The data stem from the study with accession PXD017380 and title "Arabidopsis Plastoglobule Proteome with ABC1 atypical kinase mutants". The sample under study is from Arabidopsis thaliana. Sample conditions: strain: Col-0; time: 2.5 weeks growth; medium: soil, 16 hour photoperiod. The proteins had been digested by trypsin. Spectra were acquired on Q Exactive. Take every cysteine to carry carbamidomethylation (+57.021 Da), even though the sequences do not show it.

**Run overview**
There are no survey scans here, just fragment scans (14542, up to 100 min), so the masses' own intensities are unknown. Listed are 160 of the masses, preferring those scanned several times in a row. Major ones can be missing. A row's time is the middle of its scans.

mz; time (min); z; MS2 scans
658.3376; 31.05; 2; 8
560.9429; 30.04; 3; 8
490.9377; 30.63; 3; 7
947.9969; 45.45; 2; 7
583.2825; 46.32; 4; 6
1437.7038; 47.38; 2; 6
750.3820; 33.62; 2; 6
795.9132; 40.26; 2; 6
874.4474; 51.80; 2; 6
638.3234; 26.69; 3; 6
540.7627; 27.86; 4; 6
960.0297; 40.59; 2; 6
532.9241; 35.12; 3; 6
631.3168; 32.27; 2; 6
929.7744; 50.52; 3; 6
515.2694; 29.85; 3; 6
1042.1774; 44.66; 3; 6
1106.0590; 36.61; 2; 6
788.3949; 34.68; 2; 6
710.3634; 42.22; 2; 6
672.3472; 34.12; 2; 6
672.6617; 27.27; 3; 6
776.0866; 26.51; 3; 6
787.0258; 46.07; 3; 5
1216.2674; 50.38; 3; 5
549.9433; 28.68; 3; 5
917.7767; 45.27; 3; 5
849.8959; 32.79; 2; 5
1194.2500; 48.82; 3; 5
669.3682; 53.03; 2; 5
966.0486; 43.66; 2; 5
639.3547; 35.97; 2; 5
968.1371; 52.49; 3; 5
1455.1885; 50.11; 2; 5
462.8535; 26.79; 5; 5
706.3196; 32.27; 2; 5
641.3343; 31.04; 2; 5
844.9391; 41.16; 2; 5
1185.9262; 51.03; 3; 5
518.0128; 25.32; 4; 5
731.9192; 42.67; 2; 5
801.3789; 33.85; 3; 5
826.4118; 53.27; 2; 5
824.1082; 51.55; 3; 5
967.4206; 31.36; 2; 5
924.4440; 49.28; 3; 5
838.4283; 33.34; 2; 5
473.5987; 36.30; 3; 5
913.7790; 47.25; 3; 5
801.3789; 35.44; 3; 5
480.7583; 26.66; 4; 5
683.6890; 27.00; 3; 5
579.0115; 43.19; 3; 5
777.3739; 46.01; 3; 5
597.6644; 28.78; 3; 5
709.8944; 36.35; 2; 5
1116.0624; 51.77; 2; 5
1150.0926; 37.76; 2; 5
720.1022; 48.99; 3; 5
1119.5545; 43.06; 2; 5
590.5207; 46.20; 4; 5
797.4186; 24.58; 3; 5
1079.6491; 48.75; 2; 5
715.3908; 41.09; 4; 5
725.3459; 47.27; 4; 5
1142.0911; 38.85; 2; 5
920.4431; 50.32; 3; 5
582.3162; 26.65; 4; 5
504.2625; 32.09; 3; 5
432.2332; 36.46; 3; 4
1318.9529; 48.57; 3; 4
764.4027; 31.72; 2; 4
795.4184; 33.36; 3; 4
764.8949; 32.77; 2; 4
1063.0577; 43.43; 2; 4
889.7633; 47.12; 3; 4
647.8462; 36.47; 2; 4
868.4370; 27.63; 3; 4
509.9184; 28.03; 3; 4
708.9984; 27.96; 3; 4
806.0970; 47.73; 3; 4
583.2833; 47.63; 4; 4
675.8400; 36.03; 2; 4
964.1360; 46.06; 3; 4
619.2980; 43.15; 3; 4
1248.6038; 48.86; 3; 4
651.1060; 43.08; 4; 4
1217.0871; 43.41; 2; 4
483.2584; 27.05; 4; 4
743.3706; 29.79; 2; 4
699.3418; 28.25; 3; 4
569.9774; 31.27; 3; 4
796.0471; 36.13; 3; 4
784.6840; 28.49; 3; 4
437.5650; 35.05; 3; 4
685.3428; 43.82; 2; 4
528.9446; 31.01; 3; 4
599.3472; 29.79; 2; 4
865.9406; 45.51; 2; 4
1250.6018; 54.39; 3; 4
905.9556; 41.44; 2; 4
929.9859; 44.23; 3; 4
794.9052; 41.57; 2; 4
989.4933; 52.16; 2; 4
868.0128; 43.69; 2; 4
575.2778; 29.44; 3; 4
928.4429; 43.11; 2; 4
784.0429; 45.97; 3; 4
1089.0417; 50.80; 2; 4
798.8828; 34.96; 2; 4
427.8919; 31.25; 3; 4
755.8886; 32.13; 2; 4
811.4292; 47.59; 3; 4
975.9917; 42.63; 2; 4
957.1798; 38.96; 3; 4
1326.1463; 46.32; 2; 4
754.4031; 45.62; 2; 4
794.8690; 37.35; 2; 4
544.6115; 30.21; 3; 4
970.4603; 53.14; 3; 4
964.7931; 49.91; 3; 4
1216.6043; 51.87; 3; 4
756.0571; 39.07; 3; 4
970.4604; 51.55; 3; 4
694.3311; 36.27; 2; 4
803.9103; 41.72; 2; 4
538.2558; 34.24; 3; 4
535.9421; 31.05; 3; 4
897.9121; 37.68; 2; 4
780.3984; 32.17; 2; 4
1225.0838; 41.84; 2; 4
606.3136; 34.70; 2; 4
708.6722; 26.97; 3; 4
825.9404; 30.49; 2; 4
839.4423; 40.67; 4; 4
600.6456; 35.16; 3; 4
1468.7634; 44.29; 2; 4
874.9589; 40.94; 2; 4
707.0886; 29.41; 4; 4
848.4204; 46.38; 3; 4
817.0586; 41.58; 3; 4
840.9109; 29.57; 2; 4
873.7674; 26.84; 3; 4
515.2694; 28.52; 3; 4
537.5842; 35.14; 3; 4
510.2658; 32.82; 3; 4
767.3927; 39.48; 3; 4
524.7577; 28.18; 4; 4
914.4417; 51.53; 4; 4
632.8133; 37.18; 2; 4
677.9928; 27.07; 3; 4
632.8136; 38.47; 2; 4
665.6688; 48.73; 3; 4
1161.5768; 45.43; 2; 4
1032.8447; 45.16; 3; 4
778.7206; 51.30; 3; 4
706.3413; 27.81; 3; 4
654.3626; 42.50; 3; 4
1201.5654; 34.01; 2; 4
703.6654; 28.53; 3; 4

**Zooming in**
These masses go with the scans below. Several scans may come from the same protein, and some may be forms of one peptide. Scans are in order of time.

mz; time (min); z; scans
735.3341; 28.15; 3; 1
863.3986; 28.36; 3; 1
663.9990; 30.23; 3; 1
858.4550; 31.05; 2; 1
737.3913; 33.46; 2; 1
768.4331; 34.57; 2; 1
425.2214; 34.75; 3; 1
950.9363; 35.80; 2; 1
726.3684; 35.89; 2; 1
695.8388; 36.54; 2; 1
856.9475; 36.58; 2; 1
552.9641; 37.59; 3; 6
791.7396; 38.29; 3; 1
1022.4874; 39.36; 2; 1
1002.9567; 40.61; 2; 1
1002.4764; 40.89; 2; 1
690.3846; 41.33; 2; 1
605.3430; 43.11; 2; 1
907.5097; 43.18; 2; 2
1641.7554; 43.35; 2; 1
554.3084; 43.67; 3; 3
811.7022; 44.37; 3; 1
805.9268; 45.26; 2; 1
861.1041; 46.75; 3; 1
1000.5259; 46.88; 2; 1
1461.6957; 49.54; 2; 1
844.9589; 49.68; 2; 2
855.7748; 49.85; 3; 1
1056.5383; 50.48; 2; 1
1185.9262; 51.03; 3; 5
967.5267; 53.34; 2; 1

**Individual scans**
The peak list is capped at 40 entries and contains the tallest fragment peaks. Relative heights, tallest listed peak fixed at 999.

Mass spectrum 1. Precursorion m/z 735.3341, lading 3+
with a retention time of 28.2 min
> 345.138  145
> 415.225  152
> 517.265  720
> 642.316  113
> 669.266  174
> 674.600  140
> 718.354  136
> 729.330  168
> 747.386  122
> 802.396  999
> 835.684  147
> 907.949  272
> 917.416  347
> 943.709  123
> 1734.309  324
Candidate: VSIDPSSENETQDPSTPGESK - 60%
From: Transport protein particle (TRAPP) component (TRAPPC6, Q9CAW4), if the peptide is right
Fragment assignments: 517.265 = y5; 802.396 = y8; 917.416 = y9; 415.225 = b4; 729.330 = precursor-H2O³⁺; 345.138 = internal NET

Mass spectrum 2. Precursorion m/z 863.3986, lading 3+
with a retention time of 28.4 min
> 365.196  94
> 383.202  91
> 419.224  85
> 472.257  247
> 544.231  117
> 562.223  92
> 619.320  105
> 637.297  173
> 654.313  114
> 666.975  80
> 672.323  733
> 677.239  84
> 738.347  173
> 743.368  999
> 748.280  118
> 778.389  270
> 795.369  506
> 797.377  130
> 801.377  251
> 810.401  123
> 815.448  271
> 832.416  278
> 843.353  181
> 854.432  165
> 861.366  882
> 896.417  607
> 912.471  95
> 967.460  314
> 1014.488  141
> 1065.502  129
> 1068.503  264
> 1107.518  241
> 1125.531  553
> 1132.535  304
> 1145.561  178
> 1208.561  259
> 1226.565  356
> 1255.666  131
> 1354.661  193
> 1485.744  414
Candidate: [+42.0106]-M[+15.9949]KEDDALPTTTTTGTATGTAM[+15.9949]ANSK - 95%
From: hypothetical protein (AT9943_LOCUS17691, A0A7G2FAG3)
Fragment assignments: 419.224 = y4; 637.297 = y6; 738.347 = y7; 795.369 = y8; 896.417 = y9; 967.460 = y10; 1068.503 = y11; 1125.531 = y12; 1226.565 = y13; 562.223 = b4; 677.239 = b5; 748.280 = b6; 861.366 = b7; 832.416 = y9-CH4SO; 1107.518 = y12-H2O; 1208.561 = y13-H2O; 843.353 = b7-H2O

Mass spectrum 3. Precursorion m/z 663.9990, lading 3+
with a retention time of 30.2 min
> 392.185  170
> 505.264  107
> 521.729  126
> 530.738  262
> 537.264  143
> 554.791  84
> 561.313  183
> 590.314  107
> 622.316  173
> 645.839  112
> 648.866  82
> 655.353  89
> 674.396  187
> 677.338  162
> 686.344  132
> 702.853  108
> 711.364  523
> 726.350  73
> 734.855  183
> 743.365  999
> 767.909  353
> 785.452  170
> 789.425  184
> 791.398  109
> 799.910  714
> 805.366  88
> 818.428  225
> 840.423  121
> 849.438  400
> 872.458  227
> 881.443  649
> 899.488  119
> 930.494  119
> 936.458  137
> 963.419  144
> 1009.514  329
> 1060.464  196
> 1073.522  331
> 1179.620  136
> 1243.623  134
Candidate: DLYINQAVHM[+15.9949]DISGNRK - 99%
From: Small ribosomal subunit protein eS7x (RPS7C, Q8LD03)
Fragment assignments: 561.313 = y5; 674.396 = y6; 789.425 = y7; 936.458 = y8; 1073.522 = y9; 537.264 = y9²⁺; 1243.623 = y11; 622.316 = y11²⁺; 686.344 = y12²⁺; 743.365 = y13²⁺; 799.910 = y14²⁺; 881.443 = y15²⁺; 392.185 = b3; 505.264 = b4; 872.458 = y8-CH4SO; 1009.514 = y9-CH4SO; 1179.620 = y11-CH4SO; 590.314 = y11-CH4SO²⁺; 677.338 = y12-H2O²⁺; 711.364 = y13-CH4SO²⁺; 734.855 = y13-NH3²⁺; 767.909 = y14-CH4SO²⁺; 791.398 = y14-NH3²⁺; 849.438 = y15-CH4SO²⁺

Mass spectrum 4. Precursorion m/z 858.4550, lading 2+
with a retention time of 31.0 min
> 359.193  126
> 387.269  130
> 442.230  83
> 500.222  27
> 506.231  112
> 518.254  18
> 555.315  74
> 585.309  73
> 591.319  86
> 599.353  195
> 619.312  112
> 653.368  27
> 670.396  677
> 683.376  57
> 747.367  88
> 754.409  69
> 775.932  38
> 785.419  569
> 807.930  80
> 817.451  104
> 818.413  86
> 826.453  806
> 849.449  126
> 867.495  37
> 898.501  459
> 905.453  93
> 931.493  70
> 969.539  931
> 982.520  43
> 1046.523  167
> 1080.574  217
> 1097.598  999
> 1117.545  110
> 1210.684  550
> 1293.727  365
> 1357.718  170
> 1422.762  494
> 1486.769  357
Candidate: TKEM[+15.9949]IQAIDAPDIVR - 99%
From: Probable plastid-lipid-associated protein 8, chloroplastic (PAP8, Q941D3)
Fragment assignments: 387.269 = y3; 599.353 = y5; 670.396 = y6; 785.419 = y7; 898.501 = y8; 969.539 = y9; 1097.598 = y10; 1210.684 = y11; 1357.718 = y12; 1486.769 = y13; 807.930 = y14²⁺; 359.193 = b3; 506.231 = b4; 619.312 = b5; 747.367 = b6; 818.413 = b7; 931.493 = b8; 1046.523 = b9; 653.368 = y6-NH3; 1080.574 = y10-NH3; 1293.727 = y12-CH4SO; 1422.762 = y13-CH4SO; 775.932 = y14-CH4SO²⁺; 442.230 = b4-CH4SO; 555.315 = b5-CH4SO; 683.376 = b6-CH4SO; 754.409 = b7-CH4SO; 867.495 = b8-CH4SO; 982.520 = b9-CH4SO; 591.319 = a5; 826.453 = precursor-CH4SO²⁺; 849.449 = precursor-H2O²⁺

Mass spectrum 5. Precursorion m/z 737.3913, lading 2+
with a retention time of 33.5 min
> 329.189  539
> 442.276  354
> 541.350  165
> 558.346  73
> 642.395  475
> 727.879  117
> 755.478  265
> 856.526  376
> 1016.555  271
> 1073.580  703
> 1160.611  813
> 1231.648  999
Candidate: LEASGCTLTVLPGR - 99%
From: Large ribosomal subunit protein uL15c (RPL15, P25873)
Fragment assignments: 329.189 = y3; 442.276 = y4; 541.350 = y5; 642.395 = y6; 755.478 = y7; 856.526 = y8; 1016.555 = y9; 1073.580 = y10; 1160.611 = y11; 1231.648 = y12

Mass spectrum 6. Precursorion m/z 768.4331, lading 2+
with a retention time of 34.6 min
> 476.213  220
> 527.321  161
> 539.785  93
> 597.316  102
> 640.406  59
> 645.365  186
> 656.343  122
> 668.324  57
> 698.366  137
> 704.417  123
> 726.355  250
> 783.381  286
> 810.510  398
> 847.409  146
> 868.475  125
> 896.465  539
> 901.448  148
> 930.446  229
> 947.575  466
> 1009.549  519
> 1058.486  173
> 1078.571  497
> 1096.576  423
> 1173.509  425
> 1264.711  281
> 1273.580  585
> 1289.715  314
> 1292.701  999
Candidate: FVNDLHGLISPVPK - 99%
From: Peroxisomal membrane protein 11D (PEX11D, O80845)
Fragment assignments: 527.321 = y5; 640.406 = y6; 810.510 = y8; 947.575 = y9; 1289.715 = y12; 645.365 = y12²⁺; 476.213 = b4; 726.355 = b6; 783.381 = b7; 896.465 = b8; 1009.549 = b9; 1096.576 = b10; 597.316 = b11²⁺; 1292.701 = b12; 1078.571 = b10-H2O; 539.785 = b10-H2O²⁺; 698.366 = a6; 868.475 = a8; 1264.711 = a12

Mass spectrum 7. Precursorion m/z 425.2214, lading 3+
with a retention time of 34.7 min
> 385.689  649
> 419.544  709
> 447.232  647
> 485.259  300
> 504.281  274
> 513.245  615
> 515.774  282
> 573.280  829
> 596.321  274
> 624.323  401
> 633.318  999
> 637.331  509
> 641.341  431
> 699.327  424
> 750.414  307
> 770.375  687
Candidate: KDFLHWWNK - 99%
From: NADH dehydrogenase [ubiquinone] iron-sulfur protein 7, mitochondrial (At5g11770, Q42577)
Fragment assignments: 447.232 = y3; 633.318 = y4; 770.375 = y5; 385.689 = y5²⁺; 515.774 = y7²⁺; 573.280 = y8²⁺; 504.281 = b4; 641.341 = b5; 624.323 = b5-NH3; 419.544 = precursor-NH3³⁺; 637.331 = precursor²⁺; 513.245 = internal DFLH

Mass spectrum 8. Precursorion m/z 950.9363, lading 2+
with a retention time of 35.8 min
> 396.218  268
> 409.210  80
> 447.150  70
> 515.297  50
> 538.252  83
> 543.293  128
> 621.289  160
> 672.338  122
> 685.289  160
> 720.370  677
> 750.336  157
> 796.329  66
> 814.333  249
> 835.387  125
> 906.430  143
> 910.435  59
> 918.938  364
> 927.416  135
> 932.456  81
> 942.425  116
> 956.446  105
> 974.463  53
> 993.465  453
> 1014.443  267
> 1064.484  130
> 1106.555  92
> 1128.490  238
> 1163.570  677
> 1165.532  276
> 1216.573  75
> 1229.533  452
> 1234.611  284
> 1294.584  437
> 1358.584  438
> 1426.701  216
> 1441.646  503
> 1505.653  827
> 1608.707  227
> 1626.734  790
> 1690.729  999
Candidate: PIGQFETNSIEM[+15.9949]EDFK - 99%
From: Photosynthetic NDH subunit of subcomplex B 5, chloroplastic (PNSB5, Q9FG89)
Fragment assignments: 409.210 = y3; 538.252 = y4; 685.289 = y5; 814.333 = y6; 927.416 = y7; 1014.443 = y8; 1128.490 = y9; 1229.533 = y10; 1358.584 = y11; 1505.653 = y12; 1690.729 = y14; 543.293 = b5; 672.338 = b6; 974.463 = b9; 621.289 = y5-CH4SO; 750.336 = y6-CH4SO; 796.329 = y6-H2O; 1294.584 = y11-CH4SO; 1441.646 = y12-CH4SO; 1626.734 = y14-CH4SO; 956.446 = b9-H2O; 515.297 = a5; 918.938 = precursor-CH4SO²⁺; 942.425 = precursor-NH3²⁺

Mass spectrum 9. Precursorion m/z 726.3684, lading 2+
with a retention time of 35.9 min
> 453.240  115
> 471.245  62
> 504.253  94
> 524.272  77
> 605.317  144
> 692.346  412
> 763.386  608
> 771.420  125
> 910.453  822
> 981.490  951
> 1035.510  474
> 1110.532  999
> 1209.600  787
Candidate: EIVEAFASTEDLK - 99%
From: Protein FATTY ACID EXPORT 3, chloroplastic (FAX3, Q9ZVH7)
Fragment assignments: 605.317 = y5; 692.346 = y6; 763.386 = y7; 910.453 = y8; 981.490 = y9; 1110.532 = y10; 1209.600 = y11; 471.245 = b4; 524.272 = b5-H2O

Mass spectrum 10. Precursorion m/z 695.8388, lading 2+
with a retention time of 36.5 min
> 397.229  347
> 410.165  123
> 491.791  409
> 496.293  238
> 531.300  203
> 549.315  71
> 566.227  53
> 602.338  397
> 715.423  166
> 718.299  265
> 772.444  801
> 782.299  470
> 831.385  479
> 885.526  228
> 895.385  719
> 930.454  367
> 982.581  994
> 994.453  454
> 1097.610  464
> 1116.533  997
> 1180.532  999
Candidate: PIWVISEDM[+15.9949]ER - 99%
From: Chloroplastic ATP-dependent Clp protease proteolytic subunit 1 (clpP1, P56772)
Fragment assignments: 566.227 = y4; 782.299 = y6; 895.385 = y7; 994.453 = y8; 1180.532 = y9; 397.229 = b3; 496.293 = b4; 718.299 = y6-CH4SO; 831.385 = y7-CH4SO; 930.454 = y8-CH4SO; 1116.533 = y9-CH4SO

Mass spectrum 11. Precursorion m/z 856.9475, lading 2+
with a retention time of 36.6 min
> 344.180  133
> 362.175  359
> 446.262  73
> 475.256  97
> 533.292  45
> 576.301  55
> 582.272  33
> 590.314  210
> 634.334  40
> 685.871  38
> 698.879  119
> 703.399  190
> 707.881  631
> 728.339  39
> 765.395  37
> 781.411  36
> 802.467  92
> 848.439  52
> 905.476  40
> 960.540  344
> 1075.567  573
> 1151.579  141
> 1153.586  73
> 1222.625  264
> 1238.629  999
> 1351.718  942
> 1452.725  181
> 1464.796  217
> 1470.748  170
Candidate: M[+15.9949]TILYDGTVLGSAEVK - 99%
From: hypothetical protein (AT9943_LOCUS12726, A0A7G2ERH4)
Fragment assignments: 446.262 = y4; 533.292 = y5; 590.314 = y6; 703.399 = y7; 802.467 = y8; 960.540 = y10; 1075.567 = y11; 1238.629 = y12; 1351.718 = y13; 1464.796 = y14; 362.175 = b3; 475.256 = b4; 848.439 = precursor-NH3²⁺

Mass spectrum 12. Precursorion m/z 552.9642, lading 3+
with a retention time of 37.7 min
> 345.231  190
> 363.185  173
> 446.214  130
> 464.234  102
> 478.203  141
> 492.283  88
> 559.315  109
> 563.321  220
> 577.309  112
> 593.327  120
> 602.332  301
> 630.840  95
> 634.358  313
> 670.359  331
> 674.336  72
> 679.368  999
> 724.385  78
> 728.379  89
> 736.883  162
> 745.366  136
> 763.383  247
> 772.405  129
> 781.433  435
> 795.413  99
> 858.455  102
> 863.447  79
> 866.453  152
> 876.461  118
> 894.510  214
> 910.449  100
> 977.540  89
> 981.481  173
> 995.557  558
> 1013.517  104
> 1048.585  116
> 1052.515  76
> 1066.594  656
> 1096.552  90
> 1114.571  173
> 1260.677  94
Candidate: unknown

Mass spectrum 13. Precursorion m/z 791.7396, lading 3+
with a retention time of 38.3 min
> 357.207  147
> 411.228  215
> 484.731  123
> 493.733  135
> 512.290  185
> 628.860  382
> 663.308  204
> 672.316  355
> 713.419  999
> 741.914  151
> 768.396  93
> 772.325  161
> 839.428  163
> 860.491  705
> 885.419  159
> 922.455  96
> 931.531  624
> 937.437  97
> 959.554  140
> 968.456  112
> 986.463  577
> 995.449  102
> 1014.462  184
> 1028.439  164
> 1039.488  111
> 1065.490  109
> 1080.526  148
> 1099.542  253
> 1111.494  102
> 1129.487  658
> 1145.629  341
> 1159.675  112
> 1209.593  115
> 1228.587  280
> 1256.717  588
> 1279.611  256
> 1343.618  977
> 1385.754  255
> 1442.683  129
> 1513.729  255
Candidate: TLTSVHEAM[+15.9949]LEDVAFPAEIVGK - 90%
From: Small ribosomal subunit protein eS7x (RPS7C, Q8LD03)
Fragment assignments: 713.419 = y7; 357.207 = y7²⁺; 860.491 = y8; 931.531 = y9; 1145.629 = y11; 768.396 = b7; 839.428 = b8; 986.463 = b9; 493.733 = b9²⁺; 1099.542 = b10; 1228.587 = b11; 1343.618 = b12; 672.316 = b12²⁺; 1442.683 = b13; 1513.729 = b14; 968.456 = b9-H2O; 484.731 = b9-H2O²⁺; 1279.611 = b12-CH4SO; 663.308 = b12-H2O²⁺; 411.228 = internal PAEI

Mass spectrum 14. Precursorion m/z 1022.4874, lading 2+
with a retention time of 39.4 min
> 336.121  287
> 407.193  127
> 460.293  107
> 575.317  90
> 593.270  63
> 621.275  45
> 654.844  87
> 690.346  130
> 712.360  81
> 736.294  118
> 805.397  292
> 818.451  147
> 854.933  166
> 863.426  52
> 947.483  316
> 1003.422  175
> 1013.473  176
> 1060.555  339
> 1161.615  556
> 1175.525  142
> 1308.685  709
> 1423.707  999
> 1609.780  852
Candidate: YGDVWDFTIEKDDIATR - 99%
From: Photosynthetic NDH subunit of subcomplex B 5, chloroplastic (PNSB5, Q9FG89)
Fragment assignments: 460.293 = y4; 575.317 = y5; 690.346 = y6; 818.451 = y7; 947.483 = y8; 1060.555 = y9; 1161.615 = y10; 1308.685 = y11; 654.844 = y11²⁺; 1423.707 = y12; 712.360 = y12²⁺; 1609.780 = y13; 805.397 = y13²⁺; 854.933 = y14²⁺; 336.121 = b3; 621.275 = b5; 736.294 = b6; 593.270 = a5; 1013.473 = precursor-H2O²⁺

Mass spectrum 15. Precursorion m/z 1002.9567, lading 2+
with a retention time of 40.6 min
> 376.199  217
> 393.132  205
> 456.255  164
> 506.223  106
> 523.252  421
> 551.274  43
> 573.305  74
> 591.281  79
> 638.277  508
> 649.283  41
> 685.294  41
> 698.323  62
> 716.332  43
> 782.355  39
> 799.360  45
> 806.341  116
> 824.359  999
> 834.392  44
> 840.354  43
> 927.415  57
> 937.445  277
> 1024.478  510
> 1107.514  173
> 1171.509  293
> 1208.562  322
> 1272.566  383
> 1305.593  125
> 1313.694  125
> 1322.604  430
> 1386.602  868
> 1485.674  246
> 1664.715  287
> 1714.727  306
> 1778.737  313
Candidate: LINDYNTM[+15.9949]SIWDFNDK - 99%
From: Photosynthetic NDH subunit of subcomplex B 5, chloroplastic (PNSB5, Q9FG89)
Fragment assignments: 523.252 = y4; 638.277 = y5; 824.359 = y6; 937.445 = y7; 1024.478 = y8; 1171.509 = y9; 1272.566 = y10; 1386.602 = y11; 1778.737 = y14; 834.392 = b7; 506.223 = y4-NH3; 806.341 = y6-H2O; 1107.514 = y9-CH4SO; 1208.562 = y10-CH4SO; 1322.604 = y11-CH4SO; 685.294 = y11-NH3²⁺; 1485.674 = y12-CH4SO; 716.332 = b6-NH3

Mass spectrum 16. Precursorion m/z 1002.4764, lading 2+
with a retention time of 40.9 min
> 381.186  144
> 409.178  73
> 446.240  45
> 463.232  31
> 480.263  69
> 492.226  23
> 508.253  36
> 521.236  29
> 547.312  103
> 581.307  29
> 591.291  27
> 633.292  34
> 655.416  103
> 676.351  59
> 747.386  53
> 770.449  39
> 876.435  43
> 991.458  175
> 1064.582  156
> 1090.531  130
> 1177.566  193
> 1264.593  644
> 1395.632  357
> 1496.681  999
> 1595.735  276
Candidate: GFGFVTMSSVDEAETAVEK - 90%
From: 31 kDa ribonucleoprotein, chloroplastic (CP31A, Q04836)
Fragment assignments: 547.312 = y5; 676.351 = y6; 747.386 = y7; 876.435 = y8; 991.458 = y9; 1090.531 = y10; 1177.566 = y11; 1264.593 = y12; 1395.632 = y13; 1496.681 = y14; 1595.735 = y15; 508.253 = b5; 591.291 = b6-H2O; 480.263 = a5

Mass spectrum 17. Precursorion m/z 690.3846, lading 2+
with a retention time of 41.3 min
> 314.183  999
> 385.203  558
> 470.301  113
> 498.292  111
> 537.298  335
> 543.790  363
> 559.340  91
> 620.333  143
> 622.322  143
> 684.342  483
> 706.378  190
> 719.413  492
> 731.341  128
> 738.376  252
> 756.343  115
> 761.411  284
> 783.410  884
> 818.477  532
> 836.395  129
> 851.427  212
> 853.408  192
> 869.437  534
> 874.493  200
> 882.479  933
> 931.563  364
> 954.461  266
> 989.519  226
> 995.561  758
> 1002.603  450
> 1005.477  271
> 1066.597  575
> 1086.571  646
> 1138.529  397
Candidate: AELALVVM[+15.9949]YLNK - 99%
From: Peroxisomal membrane protein 11D (PEX11D, O80845)
Fragment assignments: 537.298 = y4; 684.342 = y5; 783.410 = y6; 882.479 = y7; 995.561 = y8; 1066.597 = y9; 385.203 = b4; 498.292 = b5; 719.413 = y6-CH4SO; 818.477 = y7-CH4SO; 931.563 = y8-CH4SO; 1002.603 = y9-CH4SO; 470.301 = a5
Probably co-isolated: KFETLSYLPDLSDVELAK, 3+, precursor 690.03. Ions: 706.378 = b6; 869.437 = b7; 874.493 = y8; 989.519 = y9; 1086.571 = y10

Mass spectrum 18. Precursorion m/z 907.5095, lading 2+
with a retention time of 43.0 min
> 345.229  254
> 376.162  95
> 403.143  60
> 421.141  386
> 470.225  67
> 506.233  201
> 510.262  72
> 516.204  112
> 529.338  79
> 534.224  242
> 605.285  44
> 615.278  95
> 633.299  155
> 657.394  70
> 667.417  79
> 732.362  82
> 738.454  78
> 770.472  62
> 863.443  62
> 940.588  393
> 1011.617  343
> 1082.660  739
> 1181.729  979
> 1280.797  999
Candidate: SAM[+15.9949]DIVVAAGLLQLAPTK - 99%
From: Peroxisomal membrane protein 11D (PEX11D, O80845)
Fragment assignments: 529.338 = y5; 657.394 = y6; 770.472 = y7; 940.588 = y9; 1011.617 = y10; 1082.660 = y11; 1181.729 = y12; 1280.797 = y13; 421.141 = b4; 534.224 = b5; 633.299 = b6; 732.362 = b7; 470.225 = b5-CH4SO; 615.278 = b6-H2O; 506.233 = a5

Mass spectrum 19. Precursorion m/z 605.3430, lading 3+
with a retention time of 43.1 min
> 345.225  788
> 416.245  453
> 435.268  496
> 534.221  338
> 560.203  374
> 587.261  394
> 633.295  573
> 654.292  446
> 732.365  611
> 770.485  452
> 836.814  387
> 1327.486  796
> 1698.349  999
The same neutral mass as scan 18, in a different charge state and at about the same time. Recurring here: that scan's b5, b6, b7 and y7.
Candidate: SAM[+15.9949]DIVVAAGLLQLAPTK - 90%
From: Peroxisomal membrane protein 11D (PEX11D, O80845)
Fragment assignments: 416.245 = y4; 770.485 = y7; 534.221 = b5; 633.295 = b6; 732.365 = b7

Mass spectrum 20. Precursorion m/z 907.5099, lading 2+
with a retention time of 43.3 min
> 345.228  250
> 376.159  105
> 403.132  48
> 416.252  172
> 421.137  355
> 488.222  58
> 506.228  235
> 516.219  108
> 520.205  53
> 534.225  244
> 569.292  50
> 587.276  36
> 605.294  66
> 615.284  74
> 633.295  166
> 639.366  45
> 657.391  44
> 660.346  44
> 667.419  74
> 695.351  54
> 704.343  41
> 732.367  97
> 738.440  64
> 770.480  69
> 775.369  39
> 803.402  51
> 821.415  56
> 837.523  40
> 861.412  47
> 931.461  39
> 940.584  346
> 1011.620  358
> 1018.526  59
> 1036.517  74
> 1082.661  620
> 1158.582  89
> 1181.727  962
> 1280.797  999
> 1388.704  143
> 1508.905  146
The same precursor as scan 18 and at about the same time. Recurring here: that scan's b7, y6, y7, y9, y10, y11, y12 and y13.
Candidate: SAM[+15.9949]DIVVAAGLLQLAPTK - 99%
From: Peroxisomal membrane protein 11D (PEX11D, O80845)
Fragment assignments: 416.252 = y4; 657.391 = y6; 770.480 = y7; 940.584 = y9; 1011.620 = y10; 1082.661 = y11; 1181.727 = y12; 1280.797 = y13; 1508.905 = y15; 421.137 = b4; 534.225 = b5; 633.295 = b6; 732.367 = b7; 803.402 = b8; 931.461 = b10; 403.132 = b4-H2O; 516.219 = b5-H2O; 569.292 = b6-CH4SO; 615.284 = b6-H2O; 506.228 = a5; 605.294 = a6

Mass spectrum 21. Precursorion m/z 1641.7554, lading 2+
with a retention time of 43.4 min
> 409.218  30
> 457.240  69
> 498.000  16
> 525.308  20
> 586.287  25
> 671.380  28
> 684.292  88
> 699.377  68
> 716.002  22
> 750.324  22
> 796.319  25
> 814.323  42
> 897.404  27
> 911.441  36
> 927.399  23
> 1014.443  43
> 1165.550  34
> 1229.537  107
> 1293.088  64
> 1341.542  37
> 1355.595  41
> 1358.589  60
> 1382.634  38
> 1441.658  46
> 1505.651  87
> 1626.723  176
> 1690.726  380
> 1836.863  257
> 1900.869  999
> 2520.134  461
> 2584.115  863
Against scan 8, this peptide measures about 1381.64 Da heavier. The peaks in common include scan 8's y6, y7, y8, y10, y11, y12 and y14.
Candidate: AGLSQIEPDINEDPIGQFETNSIEM[+15.9949]EDFK - 90%
From: Photosynthetic NDH subunit of subcomplex B 5, chloroplastic (PNSB5, Q9FG89)
Fragment assignments: 814.323 = y6; 927.399 = y7; 1014.443 = y8; 1229.537 = y10; 1358.589 = y11; 1505.651 = y12; 1690.726 = y14; 1900.869 = y16; 2584.115 = y22; 457.240 = b5; 699.377 = b7; 911.441 = b9; 1382.634 = b13; 796.319 = y6-H2O; 1341.542 = y11-NH3; 1626.723 = y14-CH4SO; 1836.863 = y16-CH4SO; 2520.134 = y22-CH4SO

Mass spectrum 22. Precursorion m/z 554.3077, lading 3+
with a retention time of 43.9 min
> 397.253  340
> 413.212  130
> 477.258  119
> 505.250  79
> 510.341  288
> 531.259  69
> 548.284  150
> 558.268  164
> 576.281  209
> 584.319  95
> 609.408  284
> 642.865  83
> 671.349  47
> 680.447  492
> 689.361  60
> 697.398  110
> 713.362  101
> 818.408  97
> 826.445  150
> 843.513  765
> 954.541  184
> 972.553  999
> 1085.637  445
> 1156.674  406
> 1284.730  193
Candidate: YGGVGAAIEYAVLHLK - 99%
From: Beta carbonic anhydrase 1, chloroplastic (BCA1, P27140)
Fragment assignments: 397.253 = y3; 510.341 = y4; 609.408 = y5; 680.447 = y6; 843.513 = y7; 972.553 = y8; 1085.637 = y9; 1156.674 = y10; 1284.730 = y12; 642.865 = y12²⁺; 505.250 = b6; 576.281 = b7; 689.361 = b8; 818.408 = b9; 954.541 = y8-H2O; 558.268 = b7-H2O; 671.349 = b8-H2O; 548.284 = a7

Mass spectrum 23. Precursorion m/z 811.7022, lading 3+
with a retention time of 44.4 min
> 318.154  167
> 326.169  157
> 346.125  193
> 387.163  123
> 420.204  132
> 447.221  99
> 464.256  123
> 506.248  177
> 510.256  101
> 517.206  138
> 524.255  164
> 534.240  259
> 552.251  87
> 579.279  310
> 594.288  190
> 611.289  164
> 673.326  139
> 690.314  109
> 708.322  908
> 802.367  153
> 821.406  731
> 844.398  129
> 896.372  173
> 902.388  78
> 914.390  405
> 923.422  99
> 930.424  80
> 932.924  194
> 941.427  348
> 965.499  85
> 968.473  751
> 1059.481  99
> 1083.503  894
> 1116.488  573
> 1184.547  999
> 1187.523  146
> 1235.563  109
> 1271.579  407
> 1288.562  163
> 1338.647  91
Candidate: GLM[+15.9949]SFPLDGNNSTDFIEDW[+31.9898]VK - 85%
From: Beta carbonic anhydrase 1, chloroplastic (BCA1, P27140) (or a close relative)
Fragment assignments: 464.256 = y3; 579.279 = y4; 708.322 = y5; 821.406 = y6; 968.473 = y7; 1083.503 = y8; 1184.547 = y9; 1271.579 = y10; 941.427 = y16²⁺; 552.251 = b5; 447.221 = y3-NH3; 690.314 = y5-H2O; 932.924 = y16-NH3²⁺; 534.240 = b5-H2O; 524.255 = a5; 326.169 = internal PLD

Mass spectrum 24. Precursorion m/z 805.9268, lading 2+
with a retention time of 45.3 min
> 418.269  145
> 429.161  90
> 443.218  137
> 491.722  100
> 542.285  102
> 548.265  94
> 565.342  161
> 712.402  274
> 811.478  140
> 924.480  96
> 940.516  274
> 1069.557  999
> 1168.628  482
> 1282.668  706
Candidate: TNLNVEEVFFSIAK - 99%
From: Ras-related protein RABE1a (RABE1A, O24466)
Fragment assignments: 418.269 = y4; 565.342 = y5; 712.402 = y6; 811.478 = y7; 940.516 = y8; 1069.557 = y9; 1168.628 = y10; 1282.668 = y11; 443.218 = b4; 542.285 = b5

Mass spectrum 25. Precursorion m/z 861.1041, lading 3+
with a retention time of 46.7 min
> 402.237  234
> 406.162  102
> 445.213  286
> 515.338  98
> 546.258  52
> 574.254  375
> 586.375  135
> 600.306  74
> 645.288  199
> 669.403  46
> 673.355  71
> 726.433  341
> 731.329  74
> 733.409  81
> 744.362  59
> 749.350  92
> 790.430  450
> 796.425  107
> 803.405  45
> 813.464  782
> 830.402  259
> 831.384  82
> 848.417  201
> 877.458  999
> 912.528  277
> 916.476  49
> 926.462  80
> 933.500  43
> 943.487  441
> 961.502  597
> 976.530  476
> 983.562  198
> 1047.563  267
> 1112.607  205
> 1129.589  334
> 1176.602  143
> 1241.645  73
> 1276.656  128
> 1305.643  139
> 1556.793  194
Candidate: FTLGSNEVIPAFEEAVSGM[+15.9949]ALGGIR - 99%
From: Peptidyl-prolyl cis-trans isomerase FKBP19, chloroplastic (FKBP19, Q9LYR5)
Fragment assignments: 515.338 = y5; 586.375 = y6; 733.409 = y7; 790.430 = y8; 877.458 = y9; 976.530 = y10; 1047.563 = y11; 1176.602 = y12; 1305.643 = y13; 749.350 = b7; 848.417 = b8; 961.502 = b9; 1129.589 = b11; 1276.656 = b12; 669.403 = y7-CH4SO; 813.464 = y9-CH4SO; 912.528 = y10-CH4SO; 983.562 = y11-CH4SO; 1112.607 = y12-CH4SO; 1241.645 = y13-CH4SO; 731.329 = b7-H2O; 830.402 = b8-H2O; 831.384 = b8-NH3; 943.487 = b9-H2O; 406.162 = internal FEE; 574.254 = internal PAFEE; 645.288 = internal PAFEEA

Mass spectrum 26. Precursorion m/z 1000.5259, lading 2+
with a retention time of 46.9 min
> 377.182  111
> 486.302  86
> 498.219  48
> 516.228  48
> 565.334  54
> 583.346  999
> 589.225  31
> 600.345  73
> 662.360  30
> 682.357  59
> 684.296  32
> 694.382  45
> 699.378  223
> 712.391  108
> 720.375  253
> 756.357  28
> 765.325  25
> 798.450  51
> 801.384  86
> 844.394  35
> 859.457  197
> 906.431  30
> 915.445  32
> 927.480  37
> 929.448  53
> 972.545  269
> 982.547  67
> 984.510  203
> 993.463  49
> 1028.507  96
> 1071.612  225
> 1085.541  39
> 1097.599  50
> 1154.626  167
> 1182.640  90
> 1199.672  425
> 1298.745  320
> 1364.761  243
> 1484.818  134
Candidate: ALDSEWVQVIFEPPEIK - 99%
From: Probable plastid-lipid-associated protein 8, chloroplastic (PAP8, Q941D3)
Fragment assignments: 583.346 = y5; 712.391 = y6; 859.457 = y7; 972.545 = y8; 1071.612 = y9; 1199.672 = y10; 600.345 = y10²⁺; 1298.745 = y11; 1484.818 = y12; 516.228 = b5; 801.384 = b7; 929.448 = b8; 1028.507 = b9; 565.334 = y5-H2O; 694.382 = y6-H2O; 1182.640 = y10-NH3; 498.219 = b5-H2O; 684.296 = b6-H2O

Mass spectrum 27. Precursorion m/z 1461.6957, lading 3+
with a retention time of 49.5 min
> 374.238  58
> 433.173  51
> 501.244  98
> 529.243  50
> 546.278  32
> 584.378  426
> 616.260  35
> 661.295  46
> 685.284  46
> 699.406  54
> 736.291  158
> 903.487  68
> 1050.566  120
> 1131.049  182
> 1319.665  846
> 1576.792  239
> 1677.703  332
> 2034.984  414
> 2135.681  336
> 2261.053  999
Candidate: unidentified

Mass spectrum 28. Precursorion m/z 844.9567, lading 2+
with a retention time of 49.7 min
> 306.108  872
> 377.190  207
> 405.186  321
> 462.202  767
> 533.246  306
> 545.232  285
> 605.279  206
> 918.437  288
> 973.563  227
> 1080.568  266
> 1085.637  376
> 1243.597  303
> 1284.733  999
Candidate: [+27.9949]-YGGVGAAIEYAVLHLK - 40%
From: Beta carbonic anhydrase 1, chloroplastic (BCA1, P27140), if the peptide is right
Fragment assignments: 1085.637 = y9; 1284.733 = y12; 306.108 = b3; 462.202 = b5

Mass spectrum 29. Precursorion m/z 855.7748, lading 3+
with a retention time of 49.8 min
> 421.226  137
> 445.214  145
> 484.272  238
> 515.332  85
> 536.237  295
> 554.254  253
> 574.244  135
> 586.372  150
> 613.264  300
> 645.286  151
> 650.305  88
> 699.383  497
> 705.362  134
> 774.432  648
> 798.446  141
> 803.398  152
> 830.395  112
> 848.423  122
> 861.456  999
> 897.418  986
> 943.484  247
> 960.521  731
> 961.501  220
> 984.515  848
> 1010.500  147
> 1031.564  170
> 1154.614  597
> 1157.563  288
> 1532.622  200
Compared with scan 25, the neutral mass is about 15.99 Da lighter. The peaks in common include scan 25's b8, b9, y5 and y6. Moved by the same mass: that scan's y8 to 774.432, y9 to 861.456, y10 to 960.521, y11 to 1031.564.
Candidate: FTLGSNEVIPAFEEAVSGMALGGIR - 90%
From: Peptidyl-prolyl cis-trans isomerase FKBP19, chloroplastic (FKBP19, Q9LYR5)
Fragment assignments: 515.332 = y5; 586.372 = y6; 774.432 = y8; 861.456 = y9; 960.521 = y10; 1031.564 = y11; 848.423 = b8; 961.501 = b9; 830.395 = b8-H2O; 943.484 = b9-H2O; 645.286 = internal PAFEEA

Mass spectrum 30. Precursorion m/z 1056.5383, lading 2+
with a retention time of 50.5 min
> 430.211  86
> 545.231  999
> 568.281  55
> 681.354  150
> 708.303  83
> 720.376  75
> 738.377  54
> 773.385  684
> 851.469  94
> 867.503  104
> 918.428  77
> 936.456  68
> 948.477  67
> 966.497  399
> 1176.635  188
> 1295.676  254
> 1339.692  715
Candidate: IGGGPLGEGLDPLYPGGAFDPL - 90%
From: Chlorophyll a-b binding protein 2.2, chloroplastic (LHCB2.2, Q9S7J7) (or a close relative)
Fragment assignments: 773.385 = y8; 936.456 = y9; 681.354 = b8; 738.377 = b9; 851.469 = b10; 966.497 = b11; 1176.635 = b13; 1339.692 = b14; 918.428 = y9-H2O; 720.376 = b9-H2O; 948.477 = b11-H2O; 430.211 = internal PGGAF

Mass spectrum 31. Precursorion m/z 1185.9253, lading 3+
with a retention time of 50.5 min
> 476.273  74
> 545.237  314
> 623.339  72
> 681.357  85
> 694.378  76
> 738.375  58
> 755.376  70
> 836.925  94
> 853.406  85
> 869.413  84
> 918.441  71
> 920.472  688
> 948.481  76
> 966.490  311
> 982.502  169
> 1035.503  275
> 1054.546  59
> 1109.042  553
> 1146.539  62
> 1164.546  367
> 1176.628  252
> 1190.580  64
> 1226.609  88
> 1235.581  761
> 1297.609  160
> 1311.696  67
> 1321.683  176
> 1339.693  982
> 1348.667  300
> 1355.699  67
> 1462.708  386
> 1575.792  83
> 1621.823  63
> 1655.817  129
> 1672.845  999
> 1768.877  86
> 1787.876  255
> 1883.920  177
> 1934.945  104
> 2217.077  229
Relative to scan 30, this peptide measures about 1443.69 Da heavier. The peaks in common include that scan's b8, b9, b11, b13 and b14. Moved by the same mass: scan 30's y8 to 2217.077 (y21 here).
Candidate: IGGGPLGEGLDPLYPGGAFDPLNLAEDPEAFSELK - 99%
From: Chlorophyll a-b binding protein 2.2, chloroplastic (LHCB2.2, Q9S7J7) (or a close relative)
Fragment assignments: 476.273 = y4; 623.339 = y5; 694.378 = y6; 920.472 = y8; 1035.503 = y9; 1164.546 = y10; 1235.581 = y11; 1348.667 = y12; 1462.708 = y13; 1575.792 = y14; 1672.845 = y15; 836.925 = y15²⁺; 1787.876 = y16; 1934.945 = y17; 2217.077 = y21; 1109.042 = y21²⁺; 1190.580 = y22²⁺; 681.357 = b8; 738.375 = b9; 966.490 = b11; 1176.628 = b13; 1339.693 = b14; 1621.823 = b18; 1883.920 = b20; 1146.539 = y10-H2O; 1655.817 = y15-NH3; 948.481 = b11-H2O; 1321.683 = b14-H2O; 1311.696 = a14; 545.237 = internal PGGAFD

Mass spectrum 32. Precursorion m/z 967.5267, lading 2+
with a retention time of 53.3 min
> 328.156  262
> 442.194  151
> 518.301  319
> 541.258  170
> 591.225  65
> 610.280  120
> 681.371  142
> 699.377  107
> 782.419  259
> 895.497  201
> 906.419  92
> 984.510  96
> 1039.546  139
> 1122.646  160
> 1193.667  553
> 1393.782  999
Candidate: [+27.9949]-EAVNVSLANLLTYPFVR - 90%
From: Beta carbonic anhydrase 1, chloroplastic (BCA1, P27140) (or a close relative)
Fragment assignments: 518.301 = y4; 681.371 = y5; 782.419 = y6; 895.497 = y7; 1122.646 = y9; 1193.667 = y10; 1393.782 = y12; 328.156 = b3; 442.194 = b4; 541.258 = b5; 1039.546 = b10; 610.280 = b6-H2O

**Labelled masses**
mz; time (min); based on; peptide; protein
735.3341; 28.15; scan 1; VSIDPSSENETQDPSTPGESK (uncertain); TRAPPC6, if the peptide is right
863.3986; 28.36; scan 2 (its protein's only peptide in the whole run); [+42.0106]-M[+15.9949]KEDDALPTTTTTGTATGTAM[+15.9949]ANSK; hypothetical protein (A0A7G2FAG3) (rests on one peptide)
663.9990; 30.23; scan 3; DLYINQAVHM[+15.9949]DISGNRK; RPS7C
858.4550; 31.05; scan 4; TKEM[+15.9949]IQAIDAPDIVR; PAP8
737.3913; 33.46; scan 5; LEASGCTLTVLPGR; RPL15
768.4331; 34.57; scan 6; FVNDLHGLISPVPK; PEX11D
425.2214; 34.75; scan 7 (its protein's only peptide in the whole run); KDFLHWWNK; At5g11770 (rests on one peptide)
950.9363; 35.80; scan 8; PIGQFETNSIEM[+15.9949]EDFK; PNSB5
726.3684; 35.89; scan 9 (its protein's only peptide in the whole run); EIVEAFASTEDLK; FAX3 (rests on one peptide)
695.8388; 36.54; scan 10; PIWVISEDM[+15.9949]ER; clpP1
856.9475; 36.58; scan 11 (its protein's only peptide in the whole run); M[+15.9949]TILYDGTVLGSAEVK; hypothetical protein (A0A7G2ERH4) (rests on one peptide)
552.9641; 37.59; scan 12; unknown; -
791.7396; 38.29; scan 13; TLTSVHEAM[+15.9949]LEDVAFPAEIVGK; RPS7C
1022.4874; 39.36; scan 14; YGDVWDFTIEKDDIATR; PNSB5
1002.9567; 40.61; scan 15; LINDYNTM[+15.9949]SIWDFNDK; PNSB5
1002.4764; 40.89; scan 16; GFGFVTMSSVDEAETAVEK; CP31A
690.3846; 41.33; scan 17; AELALVVM[+15.9949]YLNK; PEX11D
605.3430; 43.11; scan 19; SAM[+15.9949]DIVVAAGLLQLAPTK; PEX11D
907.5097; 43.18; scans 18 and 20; SAM[+15.9949]DIVVAAGLLQLAPTK; PEX11D
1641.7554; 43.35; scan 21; AGLSQIEPDINEDPIGQFETNSIEM[+15.9949]EDFK; PNSB5
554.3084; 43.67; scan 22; YGGVGAAIEYAVLHLK; BCA1
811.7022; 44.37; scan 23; GLM[+15.9949]SFPLDGNNSTDFIEDW[+31.9898]VK; BCA1 (or a close relative)
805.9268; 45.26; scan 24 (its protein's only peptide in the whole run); TNLNVEEVFFSIAK; RABE1A (rests on one peptide)
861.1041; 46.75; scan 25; FTLGSNEVIPAFEEAVSGM[+15.9949]ALGGIR; FKBP19
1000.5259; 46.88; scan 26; ALDSEWVQVIFEPPEIK; PAP8
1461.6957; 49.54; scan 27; unknown; -
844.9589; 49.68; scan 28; [+27.9949]-YGGVGAAIEYAVLHLK (only a guess); BCA1, if the peptide is right
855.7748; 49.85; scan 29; FTLGSNEVIPAFEEAVSGMALGGIR; FKBP19
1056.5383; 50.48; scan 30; IGGGPLGEGLDPLYPGGAFDPL; LHCB2.2 (or a close relative)
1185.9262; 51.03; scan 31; IGGGPLGEGLDPLYPGGAFDPLNLAEDPEAFSELK; LHCB2.2 (or a close relative)
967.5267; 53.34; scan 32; [+27.9949]-EAVNVSLANLLTYPFVR; BCA1 (or a close relative)

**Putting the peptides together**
- Scans 3 and 13: 2 peptides of Small ribosomal subunit protein eS7x (RPS7C, Q8LD03). These scans cover residues 43-59 and 118-139 of its 190 residues.
- Scans 4 and 26: 2 peptides of Probable plastid-lipid-associated protein 8, chloroplastic (PAP8, Q941D3). These scans cover residues 144-158 and 181-197 of its 239 residues.
- Scans 6, 17, 18, 19 and 20: 3 peptides of Peroxisomal membrane protein 11D (PEX11D, O80845). These scans cover residues 10-21, 66-79 and 188-205 of its 236 residues.
- Scans 8, 14, 15 and 21: 4 peptides of Photosynthetic NDH subunit of subcomplex B 5, chloroplastic (PNSB5, Q9FG89). These scans cover residues 50-78 and 180-212 of its 212 residues.
- Scans 22, 23 and 32: 3 peptides of Beta carbonic anhydrase 1, chloroplastic (BCA1, P27140). These scans cover residues 203-218, 235-255 and 283-299 of its 347 residues. 2 of the peptides could also come from a close relative. Scan 28 may belong here too.
- Scans 30 and 31: 2 peptides of Chlorophyll a-b binding protein 2.2, chloroplastic (LHCB2.2, Q9S7J7). These scans cover residues 176-210 of its 265 residues. Each could also come from a close relative.